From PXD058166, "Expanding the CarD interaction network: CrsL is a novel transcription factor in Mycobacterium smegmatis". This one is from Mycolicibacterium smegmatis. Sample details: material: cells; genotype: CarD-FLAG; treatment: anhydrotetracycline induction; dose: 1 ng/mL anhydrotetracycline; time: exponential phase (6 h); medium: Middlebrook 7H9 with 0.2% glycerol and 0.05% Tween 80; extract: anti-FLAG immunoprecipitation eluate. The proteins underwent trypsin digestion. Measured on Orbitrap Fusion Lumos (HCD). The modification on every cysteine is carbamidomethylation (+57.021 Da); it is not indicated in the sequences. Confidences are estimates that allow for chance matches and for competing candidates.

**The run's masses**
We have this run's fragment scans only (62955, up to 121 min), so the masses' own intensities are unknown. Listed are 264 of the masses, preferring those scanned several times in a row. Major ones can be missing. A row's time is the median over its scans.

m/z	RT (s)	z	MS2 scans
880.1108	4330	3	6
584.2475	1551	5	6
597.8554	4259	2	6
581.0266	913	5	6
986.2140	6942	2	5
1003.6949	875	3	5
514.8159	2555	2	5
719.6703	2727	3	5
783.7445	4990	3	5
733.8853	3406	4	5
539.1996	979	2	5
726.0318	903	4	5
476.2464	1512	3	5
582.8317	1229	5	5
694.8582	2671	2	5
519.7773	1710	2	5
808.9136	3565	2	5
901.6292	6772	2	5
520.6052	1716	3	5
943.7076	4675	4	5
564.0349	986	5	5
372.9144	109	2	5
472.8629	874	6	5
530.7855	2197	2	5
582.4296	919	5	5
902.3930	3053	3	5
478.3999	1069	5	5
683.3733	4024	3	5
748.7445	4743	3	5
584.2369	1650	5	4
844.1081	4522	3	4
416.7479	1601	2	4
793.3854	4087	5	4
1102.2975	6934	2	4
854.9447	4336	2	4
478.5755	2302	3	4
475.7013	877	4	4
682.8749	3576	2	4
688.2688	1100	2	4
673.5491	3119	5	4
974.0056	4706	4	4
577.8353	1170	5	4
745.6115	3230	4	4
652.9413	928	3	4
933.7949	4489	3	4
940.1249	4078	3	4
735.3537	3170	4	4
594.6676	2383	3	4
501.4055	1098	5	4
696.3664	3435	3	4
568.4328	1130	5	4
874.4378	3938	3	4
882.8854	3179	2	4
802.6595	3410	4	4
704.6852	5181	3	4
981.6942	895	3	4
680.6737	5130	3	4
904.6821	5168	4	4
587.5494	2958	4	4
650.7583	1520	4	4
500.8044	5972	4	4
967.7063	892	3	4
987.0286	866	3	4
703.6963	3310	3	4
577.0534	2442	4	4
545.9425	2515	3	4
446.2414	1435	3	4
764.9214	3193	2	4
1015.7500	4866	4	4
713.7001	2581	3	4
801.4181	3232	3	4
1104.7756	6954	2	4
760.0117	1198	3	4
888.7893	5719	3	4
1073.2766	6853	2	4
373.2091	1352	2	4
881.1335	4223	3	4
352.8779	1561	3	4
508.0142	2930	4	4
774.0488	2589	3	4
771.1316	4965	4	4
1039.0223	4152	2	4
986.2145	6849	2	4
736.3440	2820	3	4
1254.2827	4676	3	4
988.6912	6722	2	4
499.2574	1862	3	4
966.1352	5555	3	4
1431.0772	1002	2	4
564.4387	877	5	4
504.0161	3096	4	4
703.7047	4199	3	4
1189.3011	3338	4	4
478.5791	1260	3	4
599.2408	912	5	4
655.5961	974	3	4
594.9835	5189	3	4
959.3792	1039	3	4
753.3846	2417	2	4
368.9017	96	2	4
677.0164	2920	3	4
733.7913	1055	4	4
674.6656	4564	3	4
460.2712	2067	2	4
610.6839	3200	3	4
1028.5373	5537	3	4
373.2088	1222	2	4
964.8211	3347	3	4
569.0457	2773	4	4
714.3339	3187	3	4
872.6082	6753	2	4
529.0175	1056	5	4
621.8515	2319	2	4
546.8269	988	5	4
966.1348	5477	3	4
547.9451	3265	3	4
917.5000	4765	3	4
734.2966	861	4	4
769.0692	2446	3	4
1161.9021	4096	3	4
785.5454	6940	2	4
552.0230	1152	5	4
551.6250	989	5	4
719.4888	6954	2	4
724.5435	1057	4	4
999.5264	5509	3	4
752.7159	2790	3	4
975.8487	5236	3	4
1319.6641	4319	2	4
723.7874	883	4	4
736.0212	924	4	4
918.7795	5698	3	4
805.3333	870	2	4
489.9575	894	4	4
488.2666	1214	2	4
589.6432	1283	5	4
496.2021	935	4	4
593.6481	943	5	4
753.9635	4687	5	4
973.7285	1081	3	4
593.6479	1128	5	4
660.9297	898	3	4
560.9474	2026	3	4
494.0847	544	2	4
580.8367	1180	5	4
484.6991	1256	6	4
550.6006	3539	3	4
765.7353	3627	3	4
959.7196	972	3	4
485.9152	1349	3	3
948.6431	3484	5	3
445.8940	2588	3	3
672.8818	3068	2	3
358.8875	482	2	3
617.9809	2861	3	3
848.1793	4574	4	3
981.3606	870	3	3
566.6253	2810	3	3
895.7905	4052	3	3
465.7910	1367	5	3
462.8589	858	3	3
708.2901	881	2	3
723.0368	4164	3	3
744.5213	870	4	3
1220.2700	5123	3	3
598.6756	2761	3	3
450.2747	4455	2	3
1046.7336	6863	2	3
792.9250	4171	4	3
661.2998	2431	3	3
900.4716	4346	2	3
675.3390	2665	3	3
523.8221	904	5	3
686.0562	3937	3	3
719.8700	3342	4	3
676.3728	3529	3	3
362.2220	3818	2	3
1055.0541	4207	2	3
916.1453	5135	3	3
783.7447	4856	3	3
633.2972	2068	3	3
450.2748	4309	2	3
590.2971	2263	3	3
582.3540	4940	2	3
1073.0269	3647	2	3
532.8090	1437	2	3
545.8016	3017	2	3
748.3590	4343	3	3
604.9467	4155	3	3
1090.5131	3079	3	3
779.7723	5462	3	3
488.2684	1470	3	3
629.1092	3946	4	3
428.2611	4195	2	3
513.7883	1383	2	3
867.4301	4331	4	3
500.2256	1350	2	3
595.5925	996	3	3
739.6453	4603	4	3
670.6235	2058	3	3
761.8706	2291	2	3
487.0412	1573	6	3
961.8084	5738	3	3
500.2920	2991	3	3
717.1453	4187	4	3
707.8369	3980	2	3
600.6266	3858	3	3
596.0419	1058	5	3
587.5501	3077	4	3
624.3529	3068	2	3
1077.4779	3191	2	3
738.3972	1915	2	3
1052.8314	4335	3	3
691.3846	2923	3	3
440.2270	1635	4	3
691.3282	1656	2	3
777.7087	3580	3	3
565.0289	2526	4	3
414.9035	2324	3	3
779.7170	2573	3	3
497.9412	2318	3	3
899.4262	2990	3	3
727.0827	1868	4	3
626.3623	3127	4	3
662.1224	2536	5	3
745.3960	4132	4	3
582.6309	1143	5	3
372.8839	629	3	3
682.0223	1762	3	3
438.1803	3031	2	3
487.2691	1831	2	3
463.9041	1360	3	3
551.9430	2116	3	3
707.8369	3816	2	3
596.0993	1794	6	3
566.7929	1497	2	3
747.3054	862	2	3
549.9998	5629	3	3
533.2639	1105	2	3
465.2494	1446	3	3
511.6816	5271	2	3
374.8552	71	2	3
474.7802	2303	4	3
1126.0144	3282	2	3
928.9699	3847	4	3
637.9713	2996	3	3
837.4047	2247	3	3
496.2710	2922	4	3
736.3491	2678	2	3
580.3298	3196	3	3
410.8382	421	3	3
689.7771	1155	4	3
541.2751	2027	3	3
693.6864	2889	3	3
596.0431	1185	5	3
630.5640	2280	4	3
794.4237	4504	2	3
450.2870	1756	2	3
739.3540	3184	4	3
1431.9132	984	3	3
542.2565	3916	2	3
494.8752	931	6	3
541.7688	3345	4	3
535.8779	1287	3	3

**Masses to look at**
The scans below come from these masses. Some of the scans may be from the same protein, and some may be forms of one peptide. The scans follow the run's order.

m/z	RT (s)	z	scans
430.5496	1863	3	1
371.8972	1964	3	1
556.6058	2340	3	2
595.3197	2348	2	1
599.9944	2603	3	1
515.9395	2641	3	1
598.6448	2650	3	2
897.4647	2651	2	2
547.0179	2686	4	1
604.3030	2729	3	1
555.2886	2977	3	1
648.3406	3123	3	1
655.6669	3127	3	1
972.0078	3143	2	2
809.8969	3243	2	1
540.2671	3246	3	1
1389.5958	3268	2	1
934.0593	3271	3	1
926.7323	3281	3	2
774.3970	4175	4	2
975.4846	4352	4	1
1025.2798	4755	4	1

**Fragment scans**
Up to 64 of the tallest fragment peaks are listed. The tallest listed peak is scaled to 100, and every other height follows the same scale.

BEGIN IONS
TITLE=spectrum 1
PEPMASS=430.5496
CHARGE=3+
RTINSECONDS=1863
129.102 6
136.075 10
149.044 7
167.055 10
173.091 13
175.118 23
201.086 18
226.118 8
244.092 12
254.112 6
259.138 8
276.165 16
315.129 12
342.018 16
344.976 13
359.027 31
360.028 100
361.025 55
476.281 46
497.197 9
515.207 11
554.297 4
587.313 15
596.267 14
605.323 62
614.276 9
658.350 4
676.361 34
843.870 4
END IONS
What it could be:
  EAAENVAESLTR | 99%
From: Single-stranded DNA-binding protein (ssb, Q9AFI5)
Assignments:
- 175.118: y1
- 276.165: y2
- 476.281: y4
- 605.323: y5
- 676.361: y6
- 201.086: b2
- 515.207: b5
- 614.276: b6
- 259.138: y2-17
- 587.313: y5-18
- 658.350: y6-18
- 254.112: b3-18
- 497.197: b5-18
- 596.267: b6-18
- 173.091: a2
- 244.092: internal-EN
- 315.129: internal-AEN

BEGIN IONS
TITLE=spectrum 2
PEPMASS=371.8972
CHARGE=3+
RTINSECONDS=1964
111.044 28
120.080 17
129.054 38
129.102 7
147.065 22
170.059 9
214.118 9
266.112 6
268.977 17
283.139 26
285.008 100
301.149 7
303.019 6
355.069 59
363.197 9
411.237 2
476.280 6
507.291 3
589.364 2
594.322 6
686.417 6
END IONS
What it could be:
  WLKPILSTR | 90%
From: Short-chain dehydrogenase/reductase SDR (MSMEI_4090, I7FPA9)
Assignments:
- 363.197: y3
- 476.280: y4
- 589.364: y5
- 686.417: y6
- 411.237: b3-17

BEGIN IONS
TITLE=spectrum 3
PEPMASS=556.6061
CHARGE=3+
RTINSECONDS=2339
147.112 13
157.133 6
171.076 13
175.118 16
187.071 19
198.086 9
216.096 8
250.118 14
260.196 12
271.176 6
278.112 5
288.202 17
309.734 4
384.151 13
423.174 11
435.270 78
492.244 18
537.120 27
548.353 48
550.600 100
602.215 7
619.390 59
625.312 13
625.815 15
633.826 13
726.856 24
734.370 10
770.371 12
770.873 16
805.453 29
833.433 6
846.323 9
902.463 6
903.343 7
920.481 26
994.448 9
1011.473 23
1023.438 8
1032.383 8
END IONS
What it could be:
  QSGEW[+31.9898]KDGEALFLR | 90%
From: Single-stranded DNA-binding protein (ssb, Q9AFI5)
Assignments:
- 175.118: y1
- 288.202: y2
- 435.270: y3
- 548.353: y4
- 619.390: y5
- 805.453: y7
- 920.481: y8
- 633.826: y10^2
- 726.856: y12^2
- 770.371: y13^2
- 216.096: b2
- 271.176: y2-17
- 902.463: y8-18
- 625.312: y10-17^2
- 198.086: b2-18
- 384.151: b4-18
- 602.215: b5-18
- 846.323: b7-17
- 423.174: b7-18^2
- 903.343: b8-17
- 1032.383: b9-17
- 550.600: prec-18^3
- 187.071: internal-GE
- 625.815: y10-17^2+i
- 770.873: y13^2+i

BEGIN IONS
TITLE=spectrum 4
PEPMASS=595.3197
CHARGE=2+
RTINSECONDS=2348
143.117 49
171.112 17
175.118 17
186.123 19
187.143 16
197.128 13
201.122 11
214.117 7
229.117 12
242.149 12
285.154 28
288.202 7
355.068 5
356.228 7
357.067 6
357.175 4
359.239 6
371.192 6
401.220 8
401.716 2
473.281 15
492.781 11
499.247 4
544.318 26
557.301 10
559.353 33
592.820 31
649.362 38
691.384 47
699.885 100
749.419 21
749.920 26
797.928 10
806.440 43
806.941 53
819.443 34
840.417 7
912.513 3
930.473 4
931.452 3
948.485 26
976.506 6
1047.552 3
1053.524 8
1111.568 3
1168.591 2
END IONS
What it could be:
  AAVEQFANALR | 99%
From: Short-chain dehydrogenase/reductase SDR (MSMEI_4090, I7FPA9)
Assignments:
- 175.118: y1
- 288.202: y2
- 359.239: y3
- 473.281: y4
- 544.318: y5
- 691.384: y6
- 819.443: y7
- 948.485: y8
- 1047.552: y9
- 242.149: b3
- 371.192: b4
- 499.247: b5
- 401.716: y7-17^2
- 930.473: y8-18
- 931.452: y8-17
- 357.175: internal-VEQ

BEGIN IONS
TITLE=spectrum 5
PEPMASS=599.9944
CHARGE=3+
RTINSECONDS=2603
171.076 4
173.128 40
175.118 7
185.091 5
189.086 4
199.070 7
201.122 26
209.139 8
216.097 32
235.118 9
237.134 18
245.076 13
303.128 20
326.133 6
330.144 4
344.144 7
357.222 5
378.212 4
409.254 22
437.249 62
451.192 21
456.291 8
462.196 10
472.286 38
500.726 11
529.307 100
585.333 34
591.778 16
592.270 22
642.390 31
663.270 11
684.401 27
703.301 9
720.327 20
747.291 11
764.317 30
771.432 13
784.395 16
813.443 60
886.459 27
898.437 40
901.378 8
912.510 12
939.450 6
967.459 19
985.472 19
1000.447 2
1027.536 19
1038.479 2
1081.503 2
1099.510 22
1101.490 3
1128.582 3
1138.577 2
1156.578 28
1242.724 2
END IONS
What it could be:
  RTVVEVEVDEIGPSLR | 99%
From: Single-stranded DNA-binding protein (ssb, Q9AFI5)
Assignments:
- 175.118: y1
- 472.286: y4
- 529.307: y5
- 642.390: y6
- 771.432: y7
- 886.459: y8
- 357.222: b3
- 456.291: b4
- 585.333: b5
- 684.401: b6
- 813.443: b7
- 912.510: b8
- 1027.536: b9
- 1156.578: b10
- 1138.577: b10-18
- 1128.582: a10
- 173.128: internal-TV-28
- 185.091: internal-PS
- 201.122: internal-TV
- 245.076: internal-DE
- 326.133: internal-EVD-18
- 344.144: internal-EVD

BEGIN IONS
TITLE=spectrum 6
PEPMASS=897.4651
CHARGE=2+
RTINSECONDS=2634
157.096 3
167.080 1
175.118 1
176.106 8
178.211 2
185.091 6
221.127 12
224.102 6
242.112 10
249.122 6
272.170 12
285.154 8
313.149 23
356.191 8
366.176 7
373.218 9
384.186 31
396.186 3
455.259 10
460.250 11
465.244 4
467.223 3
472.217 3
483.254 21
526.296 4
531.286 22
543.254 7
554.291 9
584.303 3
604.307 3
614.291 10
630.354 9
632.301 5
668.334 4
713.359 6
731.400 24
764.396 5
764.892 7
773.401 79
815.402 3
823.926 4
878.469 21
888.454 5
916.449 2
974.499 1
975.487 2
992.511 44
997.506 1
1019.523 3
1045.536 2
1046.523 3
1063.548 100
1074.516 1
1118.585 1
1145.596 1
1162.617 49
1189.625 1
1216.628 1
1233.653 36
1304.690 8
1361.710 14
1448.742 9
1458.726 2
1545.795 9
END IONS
What it could be:
  FTPSGAAVANFTVASTPR | 99%
From: Single-stranded DNA-binding protein (ssb, Q9AFI5)
Assignments:
- 175.118: y1
- 272.170: y2
- 373.218: y3
- 460.250: y4
- 531.286: y5
- 630.354: y6
- 731.400: y7
- 878.469: y8
- 992.511: y9
- 1063.548: y10
- 1162.617: y11
- 1233.653: y12
- 1304.690: y13
- 1361.710: y14
- 1448.742: y15
- 1545.795: y16
- 773.401: y16^2
- 823.926: y17^2
- 249.122: b2
- 632.301: b7
- 916.449: b10
- 356.191: y3-17
- 974.499: y9-18
- 975.487: y9-17
- 1045.536: y10-18
- 1046.523: y10-17
- 1145.596: y11-17
- 1216.628: y12-17
- 764.396: y16-18^2
- 764.892: y16-17^2
- 472.217: b5-18
- 543.254: b6-18
- 614.291: b7-18
- 713.359: b8-18
- 221.127: a2
- 604.307: a7
- 888.454: prec-18^2
- 157.096: internal-PS-28
- 167.080: internal-PS-18
- 185.091: internal-PS
- 224.102: internal-PSG-18
- 242.112: internal-PSG
- 285.154: internal-VAN
- 313.149: internal-PSGA
- 384.186: internal-PSGAA
- 483.254: internal-PSGAAV

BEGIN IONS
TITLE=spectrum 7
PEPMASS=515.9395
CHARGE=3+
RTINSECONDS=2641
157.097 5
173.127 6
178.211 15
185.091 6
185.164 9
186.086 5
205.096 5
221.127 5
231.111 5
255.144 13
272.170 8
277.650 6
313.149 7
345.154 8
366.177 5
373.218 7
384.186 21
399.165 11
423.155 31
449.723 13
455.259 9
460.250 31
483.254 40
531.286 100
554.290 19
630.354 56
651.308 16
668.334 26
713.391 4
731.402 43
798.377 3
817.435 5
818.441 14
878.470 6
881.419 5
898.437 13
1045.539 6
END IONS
Compared with scan 6, the neutral mass is about 248.12 Da lighter. Shared peaks include scan 6's y2, y3, y4, y5, y6, y7 and y8. Shifted by that mass: scan 6's b7 to 384.186 (b5 here), b10 to 668.334 (b8 here).
What it could be:
  PSGAAVANFTVASTPR | 99%
From: Single-stranded DNA-binding protein (ssb, Q9AFI5)
Assignments:
- 272.170: y2
- 373.218: y3
- 460.250: y4
- 531.286: y5
- 630.354: y6
- 731.402: y7
- 878.470: y8
- 185.091: b2
- 313.149: b4
- 384.186: b5
- 483.254: b6
- 554.290: b7
- 668.334: b8
- 255.144: y2-17
- 713.391: y7-18
- 1045.539: y10-18
- 366.177: b5-18
- 651.308: b8-17
- 798.377: b9-17
- 898.437: b10-18
- 157.097: a2
- 455.259: a6
- 186.086: internal-AN

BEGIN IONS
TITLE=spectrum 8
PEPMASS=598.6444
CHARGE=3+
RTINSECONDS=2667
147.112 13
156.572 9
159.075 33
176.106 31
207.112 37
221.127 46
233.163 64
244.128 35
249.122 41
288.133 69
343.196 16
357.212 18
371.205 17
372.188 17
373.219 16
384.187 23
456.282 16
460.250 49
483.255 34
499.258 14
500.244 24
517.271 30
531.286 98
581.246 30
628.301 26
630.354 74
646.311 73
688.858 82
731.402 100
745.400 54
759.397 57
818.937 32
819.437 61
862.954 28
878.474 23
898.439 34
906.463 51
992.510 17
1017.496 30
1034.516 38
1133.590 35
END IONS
Same neutral mass as scan 6, at another charge. Recurring here: scan 6's b2, y3, y4, y5, y6, y7, y8 and y9.
What it could be:
  FTPSGAAVANFTVASTPR | 90%
From: Single-stranded DNA-binding protein (ssb, Q9AFI5)
Assignments:
- 373.219: y3
- 460.250: y4
- 531.286: y5
- 630.354: y6
- 731.402: y7
- 878.474: y8
- 992.510: y9
- 249.122: b2
- 898.439: b10-18
- 221.127: a2
- 384.187: internal-PSGAA
- 483.255: internal-PSGAAV

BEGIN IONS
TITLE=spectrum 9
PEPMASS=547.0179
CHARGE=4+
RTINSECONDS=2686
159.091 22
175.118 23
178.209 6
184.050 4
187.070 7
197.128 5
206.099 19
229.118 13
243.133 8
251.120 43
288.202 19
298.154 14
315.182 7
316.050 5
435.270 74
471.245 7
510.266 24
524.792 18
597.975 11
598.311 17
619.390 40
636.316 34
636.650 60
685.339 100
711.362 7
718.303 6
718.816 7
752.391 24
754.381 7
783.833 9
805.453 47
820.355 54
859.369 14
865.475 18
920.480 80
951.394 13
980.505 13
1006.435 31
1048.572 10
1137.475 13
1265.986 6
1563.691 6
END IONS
Compared with scan 3, the neutral mass is about 517.25 Da heavier. Shared peaks include scan 3's y1, y2, y3, y5, y7 and y8.
What it could be:
  MFDRQSGEWKDGEALFLR | 99%
From: Single-stranded DNA-binding protein (ssb, Q9AFI5)
Assignments:
- 175.118: y1
- 288.202: y2
- 435.270: y3
- 619.390: y5
- 805.453: y7
- 920.480: y8
- 1048.572: y9
- 524.792: y9^2
- 754.381: y13^2
- 597.975: y15^3
- 636.316: y16^3
- 685.339: y17^3
- 951.394: b8
- 1137.475: b9
- 783.833: b13^2
- 251.120: a2
- 187.070: internal-GE
- 315.182: internal-WK
- 159.091: immonium W
- 598.311: y15^3+i
- 636.650: y16^3+i

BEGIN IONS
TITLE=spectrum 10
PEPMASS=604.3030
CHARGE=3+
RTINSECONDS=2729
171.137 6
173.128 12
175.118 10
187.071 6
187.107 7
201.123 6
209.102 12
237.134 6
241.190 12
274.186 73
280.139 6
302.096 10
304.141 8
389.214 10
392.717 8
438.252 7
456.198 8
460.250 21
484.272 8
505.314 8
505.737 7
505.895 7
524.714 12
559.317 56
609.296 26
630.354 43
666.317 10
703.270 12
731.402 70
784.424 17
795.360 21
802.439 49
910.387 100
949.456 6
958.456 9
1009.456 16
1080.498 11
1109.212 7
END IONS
What it could be:
  AHADTLGEDVATAVADVR | 99%
From: Short-chain dehydrogenase/reductase SDR (MSMEI_4090, I7FPA9)
Assignments:
- 175.118: y1
- 274.186: y2
- 389.214: y3
- 460.250: y4
- 559.317: y5
- 630.354: y6
- 731.402: y7
- 802.439: y8
- 209.102: b2
- 280.139: b3
- 609.296: b6
- 666.317: b7
- 795.360: b8
- 910.387: b9
- 1009.456: b10
- 1080.498: b11
- 784.424: y8-18
- 392.717: y8-18^2
- 187.071: internal-AD
- 302.096: internal-GED

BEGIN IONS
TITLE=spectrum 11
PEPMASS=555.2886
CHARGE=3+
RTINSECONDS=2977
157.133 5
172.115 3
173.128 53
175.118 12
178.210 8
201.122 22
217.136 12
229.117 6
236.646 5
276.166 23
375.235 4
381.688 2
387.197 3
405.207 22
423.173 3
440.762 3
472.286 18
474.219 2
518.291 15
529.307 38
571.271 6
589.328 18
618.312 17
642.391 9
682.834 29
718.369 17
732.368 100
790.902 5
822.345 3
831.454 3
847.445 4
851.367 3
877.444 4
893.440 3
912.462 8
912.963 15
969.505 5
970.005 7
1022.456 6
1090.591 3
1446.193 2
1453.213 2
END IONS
Relative to scan 5, this peptide measures about 134.12 Da lighter. The peaks in common include that scan's y1, y4, y5 and y6. Shifted by that mass: that scan's b10 to 1022.456 (b9 here).
What it could be:
  TVVEVEVDEIGPSLR and a sodium ion in place of a proton (+21.982 Da), position not fixed by the fragments | 90%
From: Single-stranded DNA-binding protein (ssb, Q9AFI5)
Assignments:
- 175.118: y1
- 375.235: y3
- 472.286: y4
- 236.646: y4^2
- 529.307: y5
- 642.391: y6
- 618.312: y11^2
- 682.834: y12^2
- 732.368: y13^2
- 201.122: b2
- 1022.456: b9
- 173.128: a2
- 229.117: internal-VE

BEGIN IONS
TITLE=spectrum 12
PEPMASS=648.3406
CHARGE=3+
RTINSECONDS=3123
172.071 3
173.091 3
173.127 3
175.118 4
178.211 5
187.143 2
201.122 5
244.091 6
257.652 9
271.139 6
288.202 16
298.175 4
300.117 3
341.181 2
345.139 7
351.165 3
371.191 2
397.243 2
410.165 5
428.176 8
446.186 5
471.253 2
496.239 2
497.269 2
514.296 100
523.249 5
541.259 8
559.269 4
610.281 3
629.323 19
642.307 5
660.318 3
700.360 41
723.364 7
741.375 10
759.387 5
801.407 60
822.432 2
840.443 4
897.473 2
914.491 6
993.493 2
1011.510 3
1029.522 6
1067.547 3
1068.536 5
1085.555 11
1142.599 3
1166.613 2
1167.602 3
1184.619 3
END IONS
What it could be:
  AGDTTITVVGNLTADPELR | 99%
From: Single-stranded DNA-binding protein (ssb, Q9AFI5)
Assignments:
- 175.118: y1
- 288.202: y2
- 514.296: y4
- 257.652: y4^2
- 629.323: y5
- 700.360: y6
- 801.407: y7
- 914.491: y8
- 1085.555: y10
- 1184.619: y11
- 244.091: b3
- 345.139: b4
- 446.186: b5
- 559.269: b6
- 660.318: b7
- 759.387: b8
- 1029.522: b11
- 1142.599: b12
- 497.269: y4-17
- 1067.547: y10-18
- 1068.536: y10-17
- 1166.613: y11-18
- 1167.602: y11-17
- 428.176: b5-18
- 541.259: b6-18
- 642.307: b7-18
- 741.375: b8-18
- 840.443: b9-18
- 1011.510: b11-18
- 172.071: internal-GN
- 173.091: internal-TA
- 173.127: internal-TV-28
- 201.122: internal-TV
- 271.139: internal-VGN

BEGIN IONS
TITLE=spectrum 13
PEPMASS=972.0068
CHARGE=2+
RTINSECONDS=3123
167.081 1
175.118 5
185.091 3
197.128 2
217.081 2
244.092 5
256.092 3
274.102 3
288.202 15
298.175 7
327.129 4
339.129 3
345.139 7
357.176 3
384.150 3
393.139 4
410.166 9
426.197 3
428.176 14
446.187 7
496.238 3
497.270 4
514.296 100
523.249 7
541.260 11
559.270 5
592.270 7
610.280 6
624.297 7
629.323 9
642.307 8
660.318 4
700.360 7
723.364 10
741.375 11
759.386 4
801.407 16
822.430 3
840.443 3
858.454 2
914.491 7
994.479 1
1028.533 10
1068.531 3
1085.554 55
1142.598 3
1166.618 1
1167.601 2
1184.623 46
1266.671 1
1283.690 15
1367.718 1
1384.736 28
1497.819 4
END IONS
Same neutral mass as scan 12, in a different charge state and at about the same time. The peaks in common include scan 12's y2, y4, y5, y6, y7, y8, y10 and y11.
What it could be:
  AGDTTITVVGNLTADPELR | 99%
From: Single-stranded DNA-binding protein (ssb, Q9AFI5)
Assignments:
- 175.118: y1
- 288.202: y2
- 514.296: y4
- 629.323: y5
- 700.360: y6
- 801.407: y7
- 914.491: y8
- 1028.533: y9
- 1085.554: y10
- 1184.623: y11
- 1283.690: y12
- 1384.736: y13
- 1497.819: y14
- 244.092: b3
- 345.139: b4
- 446.187: b5
- 559.270: b6
- 660.318: b7
- 759.386: b8
- 858.454: b9
- 1142.598: b12
- 497.270: y4-17
- 1068.531: y10-17
- 1166.618: y11-18
- 1167.601: y11-17
- 1266.671: y12-17
- 1367.718: y13-17
- 327.129: b4-18
- 428.176: b5-18
- 541.260: b6-18
- 642.307: b7-18
- 741.375: b8-18
- 840.443: b9-18
- 217.081: internal-DT
- 256.092: internal-GDT-18
- 274.102: internal-GDT

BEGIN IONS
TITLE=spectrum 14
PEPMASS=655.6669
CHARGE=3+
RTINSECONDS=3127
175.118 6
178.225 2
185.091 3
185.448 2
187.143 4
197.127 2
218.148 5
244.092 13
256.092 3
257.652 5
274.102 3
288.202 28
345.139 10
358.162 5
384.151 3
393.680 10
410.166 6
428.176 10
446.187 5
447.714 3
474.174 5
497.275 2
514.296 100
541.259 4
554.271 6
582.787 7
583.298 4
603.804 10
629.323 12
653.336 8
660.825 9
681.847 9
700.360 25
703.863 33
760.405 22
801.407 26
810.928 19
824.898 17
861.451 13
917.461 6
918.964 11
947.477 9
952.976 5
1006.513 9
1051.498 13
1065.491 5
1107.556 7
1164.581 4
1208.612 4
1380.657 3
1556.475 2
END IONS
What it could be: no reliable match

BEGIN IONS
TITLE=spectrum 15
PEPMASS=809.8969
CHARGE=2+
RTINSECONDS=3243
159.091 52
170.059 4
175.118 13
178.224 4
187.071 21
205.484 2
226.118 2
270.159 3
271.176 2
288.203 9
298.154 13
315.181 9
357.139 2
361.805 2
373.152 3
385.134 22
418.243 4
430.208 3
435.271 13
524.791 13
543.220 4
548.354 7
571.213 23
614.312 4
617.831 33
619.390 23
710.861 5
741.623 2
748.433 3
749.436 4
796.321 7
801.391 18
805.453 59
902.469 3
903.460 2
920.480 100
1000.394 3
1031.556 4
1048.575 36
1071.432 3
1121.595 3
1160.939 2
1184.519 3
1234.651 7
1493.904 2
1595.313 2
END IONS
Compared with scan 3, this peptide measures about 49.02 Da lighter. Shared peaks include that scan's y1, y2, y3, y4, y5, y7 and y8.
What it could be:
  [-17.0265]-QSGEWKDGEALFLR | 99%
From: Single-stranded DNA-binding protein (ssb, Q9AFI5)
Assignments:
- 175.118: y1
- 288.203: y2
- 435.271: y3
- 548.354: y4
- 619.390: y5
- 748.433: y6
- 805.453: y7
- 920.480: y8
- 1048.575: y9
- 524.791: y9^2
- 1234.651: y10
- 617.831: y10^2
- 710.861: y12^2
- 385.134: b4
- 571.213: b5
- 1000.394: b9
- 1071.432: b10
- 1184.519: b11
- 271.176: y2-17
- 418.243: y3-17
- 902.469: y8-18
- 903.460: y8-17
- 1031.556: y9-17
- 796.321: b7-18
- 357.139: a4
- 543.220: a5
- 187.071: internal-GE
- 315.181: internal-WK
- 373.152: internal-GEW
- 430.208: internal-WKD
- 159.091: immonium W

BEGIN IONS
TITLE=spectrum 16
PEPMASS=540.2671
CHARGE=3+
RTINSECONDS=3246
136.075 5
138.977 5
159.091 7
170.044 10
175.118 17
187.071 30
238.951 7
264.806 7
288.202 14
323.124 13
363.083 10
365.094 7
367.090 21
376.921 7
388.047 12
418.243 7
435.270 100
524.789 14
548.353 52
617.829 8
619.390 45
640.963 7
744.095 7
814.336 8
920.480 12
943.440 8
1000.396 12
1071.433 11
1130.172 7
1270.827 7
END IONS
The same neutral mass as scan 15, at another charge and at about the same time. The peaks in common include that scan's y1, y2, y3, y4, y5, y8, y9^2 and y10^2.
What it could be:
  [-17.0265]-QSGEWKDGEALFLR | 99%
From: Single-stranded DNA-binding protein (ssb, Q9AFI5)
Assignments:
- 175.118: y1
- 288.202: y2
- 435.270: y3
- 548.353: y4
- 619.390: y5
- 920.480: y8
- 524.789: y9^2
- 617.829: y10^2
- 814.336: b7
- 1000.396: b9
- 1071.433: b10
- 418.243: y3-17
- 187.071: internal-GE
- 159.091: immonium W

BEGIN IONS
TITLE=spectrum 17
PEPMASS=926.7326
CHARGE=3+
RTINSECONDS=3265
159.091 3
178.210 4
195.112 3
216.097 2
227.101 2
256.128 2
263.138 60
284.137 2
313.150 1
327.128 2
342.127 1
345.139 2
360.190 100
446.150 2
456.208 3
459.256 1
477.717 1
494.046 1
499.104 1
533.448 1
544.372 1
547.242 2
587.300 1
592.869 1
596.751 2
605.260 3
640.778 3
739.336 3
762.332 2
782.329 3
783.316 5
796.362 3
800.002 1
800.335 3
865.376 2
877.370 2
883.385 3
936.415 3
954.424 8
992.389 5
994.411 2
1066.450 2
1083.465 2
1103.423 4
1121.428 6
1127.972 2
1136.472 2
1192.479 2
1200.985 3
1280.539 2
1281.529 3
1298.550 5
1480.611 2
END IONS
What it could be:
  QSEPKDDPWGSAPASGSFSGADDEPPF | 90%
From: Single-stranded DNA-binding protein (ssb, Q9AFI5)
Assignments:
- 263.138: y2
- 360.190: y3
- 1480.611: y15
- 216.097: b2
- 345.139: b3
- 800.335: b7
- 1083.465: b9
- 1298.550: b12
- 327.128: b3-18
- 782.329: b7-18
- 783.316: b7-17
- 1066.450: b9-17
- 605.260: b11-18^2
- 1280.539: b12-18
- 1281.529: b12-17
- 640.778: b12-18^2
- 1136.472: b23-18^2
- 1200.985: b24-18^2
- 195.112: internal-PP
- 227.101: internal-EP
- 256.128: internal-SAP
- 284.137: internal-PW
- 313.150: internal-GSAP
- 342.127: internal-DEP
- 456.208: internal-PKDD
- 739.336: internal-PKDDPW
- 159.091: immonium W

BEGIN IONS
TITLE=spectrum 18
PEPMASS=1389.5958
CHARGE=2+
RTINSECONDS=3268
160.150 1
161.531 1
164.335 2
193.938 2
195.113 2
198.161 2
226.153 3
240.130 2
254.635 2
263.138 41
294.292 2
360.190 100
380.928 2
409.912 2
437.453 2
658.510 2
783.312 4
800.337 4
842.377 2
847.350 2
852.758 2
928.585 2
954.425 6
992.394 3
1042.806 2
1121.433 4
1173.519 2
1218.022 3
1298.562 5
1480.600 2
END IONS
The same neutral mass as scan 17, in a different charge state and at about the same time. Recurring here: scan 17's b7, b12, y2, y3 and y15.
What it could be:
  QSEPKDDPWGSAPASGSFSGADDEPPF | 60%
  none of these | 40%
From: Single-stranded DNA-binding protein (ssb, Q9AFI5), if the peptide is right
Assignments:
- 263.138: y2
- 360.190: y3
- 847.350: y8
- 1480.600: y15
- 800.337: b7
- 1298.562: b12
- 783.312: b7-17
- 195.113: internal-PP
- 198.161: internal-PK-28
- 226.153: internal-PK

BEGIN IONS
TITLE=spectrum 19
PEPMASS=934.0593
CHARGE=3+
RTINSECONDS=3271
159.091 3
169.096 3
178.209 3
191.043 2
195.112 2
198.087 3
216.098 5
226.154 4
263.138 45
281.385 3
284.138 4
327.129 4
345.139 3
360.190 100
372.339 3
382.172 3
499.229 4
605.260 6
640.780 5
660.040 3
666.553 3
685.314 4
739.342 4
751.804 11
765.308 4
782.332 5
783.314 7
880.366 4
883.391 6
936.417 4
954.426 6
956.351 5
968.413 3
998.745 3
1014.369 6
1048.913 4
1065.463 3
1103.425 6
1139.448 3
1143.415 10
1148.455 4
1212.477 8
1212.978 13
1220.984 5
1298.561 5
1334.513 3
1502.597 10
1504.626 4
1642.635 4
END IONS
What it could be:
  QSEPKDDPWGSAPASGSFSGADDEPPF with a sodium ion in place of a proton (+21.982 Da) (unlocalised) | 40%
  none of these | 60%
From: Single-stranded DNA-binding protein (ssb, Q9AFI5), if the peptide is right
Assignments:
- 263.138: y2
- 360.190: y3
- 956.351: y9
- 1103.425: y10
- 1334.513: y13
- 1502.597: y15
- 216.098: b2
- 345.139: b3
- 685.314: b6
- 1298.561: b12
- 1220.984: b24^2
- 198.087: b2-18
- 327.129: b3-18
- 782.332: b7-18
- 783.314: b7-17
- 880.366: b8-17
- 1065.463: b9-18
- 605.260: b11-18^2
- 640.780: b12-18^2
- 1212.477: b24-17^2
- 169.096: internal-AP
- 195.112: internal-PP
- 226.154: internal-PK
- 284.138: internal-PW
- 499.229: internal-PWGSA
- 739.342: internal-PKDDPW
- 159.091: immonium W
- 1212.978: b24-17^2+i

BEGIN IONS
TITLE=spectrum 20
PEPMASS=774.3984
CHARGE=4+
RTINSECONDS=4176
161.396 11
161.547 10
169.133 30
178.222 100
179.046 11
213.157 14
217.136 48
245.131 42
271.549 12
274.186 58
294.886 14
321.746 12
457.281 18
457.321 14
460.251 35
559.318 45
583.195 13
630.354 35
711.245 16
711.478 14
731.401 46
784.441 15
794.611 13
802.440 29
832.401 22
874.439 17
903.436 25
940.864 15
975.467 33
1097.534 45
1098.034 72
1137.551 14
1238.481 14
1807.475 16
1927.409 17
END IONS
Against scan 10, the neutral mass is about 1283.68 Da heavier. Shared peaks include that scan's y2, y4, y5, y6, y7 and y8.
What it could be:
  LMLVDVDADALKAHADTLGEDVATAVADVR | 90%
From: Short-chain dehydrogenase/reductase SDR (MSMEI_4090, I7FPA9)
Assignments:
- 274.186: y2
- 460.251: y4
- 559.318: y5
- 630.354: y6
- 731.401: y7
- 802.440: y8
- 245.131: b2
- 457.281: b4
- 1097.534: b21^2
- 217.136: a2
- 213.157: internal-LV
- 1098.034: b21^2+i

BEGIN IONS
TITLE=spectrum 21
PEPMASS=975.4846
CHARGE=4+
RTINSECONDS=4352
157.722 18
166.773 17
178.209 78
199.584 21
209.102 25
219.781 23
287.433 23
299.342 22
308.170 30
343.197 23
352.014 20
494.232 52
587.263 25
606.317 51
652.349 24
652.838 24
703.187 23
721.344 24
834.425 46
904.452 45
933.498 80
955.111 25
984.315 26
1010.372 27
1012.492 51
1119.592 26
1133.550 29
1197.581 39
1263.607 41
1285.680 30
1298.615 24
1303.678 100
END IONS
What it could be:
  AHVADPQAQSATVDRFLSELEQMAPSSVVIDTAATSR | 90%
From: ATP synthase subunit b-delta (atpFH, A0R203)
Assignments:
- 606.317: y6
- 721.344: y7
- 834.425: y8
- 933.498: y9
- 1119.592: y11
- 1303.678: y13
- 652.349: y13^2
- 209.102: b2
- 308.170: b3
- 494.232: b5
- 904.452: b17^2
- 1012.492: b19^2
- 1133.550: b21^2
- 1197.581: b22^2
- 1298.615: b24^2
- 1285.680: y13-18

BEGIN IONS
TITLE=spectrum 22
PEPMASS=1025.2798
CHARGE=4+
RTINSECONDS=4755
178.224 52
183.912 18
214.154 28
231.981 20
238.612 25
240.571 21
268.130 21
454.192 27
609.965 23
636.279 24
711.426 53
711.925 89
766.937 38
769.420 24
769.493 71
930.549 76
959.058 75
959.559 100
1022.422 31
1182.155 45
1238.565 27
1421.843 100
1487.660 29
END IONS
What it could be: not identified

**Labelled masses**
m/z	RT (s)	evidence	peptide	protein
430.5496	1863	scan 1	EAAENVAESLTR	ssb
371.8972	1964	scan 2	WLKPILSTR	Short-chain dehydrogenase/reductase SDR (I7FPA9)
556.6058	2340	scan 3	QSGEW[+31.9898]KDGEALFLR	ssb
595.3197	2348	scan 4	AAVEQFANALR	Short-chain dehydrogenase/reductase SDR (I7FPA9)
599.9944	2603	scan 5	RTVVEVEVDEIGPSLR	ssb
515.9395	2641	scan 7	PSGAAVANFTVASTPR	ssb
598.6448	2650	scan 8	FTPSGAAVANFTVASTPR	ssb
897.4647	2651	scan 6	FTPSGAAVANFTVASTPR	ssb
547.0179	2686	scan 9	MFDRQSGEWKDGEALFLR	ssb
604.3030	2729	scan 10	AHADTLGEDVATAVADVR	Short-chain dehydrogenase/reductase SDR (I7FPA9)
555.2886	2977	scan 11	TVVEVEVDEIGPSLR with a sodium ion in place of a proton (+21.982 Da) (unlocalised)	ssb
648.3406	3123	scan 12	AGDTTITVVGNLTADPELR	ssb
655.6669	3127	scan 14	unknown	-
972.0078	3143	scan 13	AGDTTITVVGNLTADPELR	ssb
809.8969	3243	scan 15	[-17.0265]-QSGEWKDGEALFLR	ssb
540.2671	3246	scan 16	[-17.0265]-QSGEWKDGEALFLR	ssb
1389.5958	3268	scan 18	QSEPKDDPWGSAPASGSFSGADDEPPF (uncertain)	ssb, if the peptide is right
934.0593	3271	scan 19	QSEPKDDPWGSAPASGSFSGADDEPPF plus a sodium ion in place of a proton (+21.982 Da), site not determined (only a guess)	ssb, if the peptide is right
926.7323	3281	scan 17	QSEPKDDPWGSAPASGSFSGADDEPPF	ssb
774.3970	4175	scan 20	LMLVDVDADALKAHADTLGEDVATAVADVR	Short-chain dehydrogenase/reductase SDR (I7FPA9)
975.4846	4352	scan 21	AHVADPQAQSATVDRFLSELEQMAPSSVVIDTAATSR	atpFH
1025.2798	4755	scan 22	unknown	-

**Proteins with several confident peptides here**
- Scans 1, 3, 5, 6, 7, 8, 9, 11, 12, 13, 15, 16 and 17: 9 peptides of Single-stranded DNA-binding protein (ssb, Q9AFI5). These scans cover residues 2-56, 62-73, 96-111 and 139-165 of its 165 residues. Scans 18 and 19 may belong here too.
- Scans 2, 4, 10 and 20: 4 peptides of Short-chain dehydrogenase/reductase SDR (MSMEI_4090, I7FPA9). These scans cover residues 37-66, 160-170 and 249-257 of its 295 residues.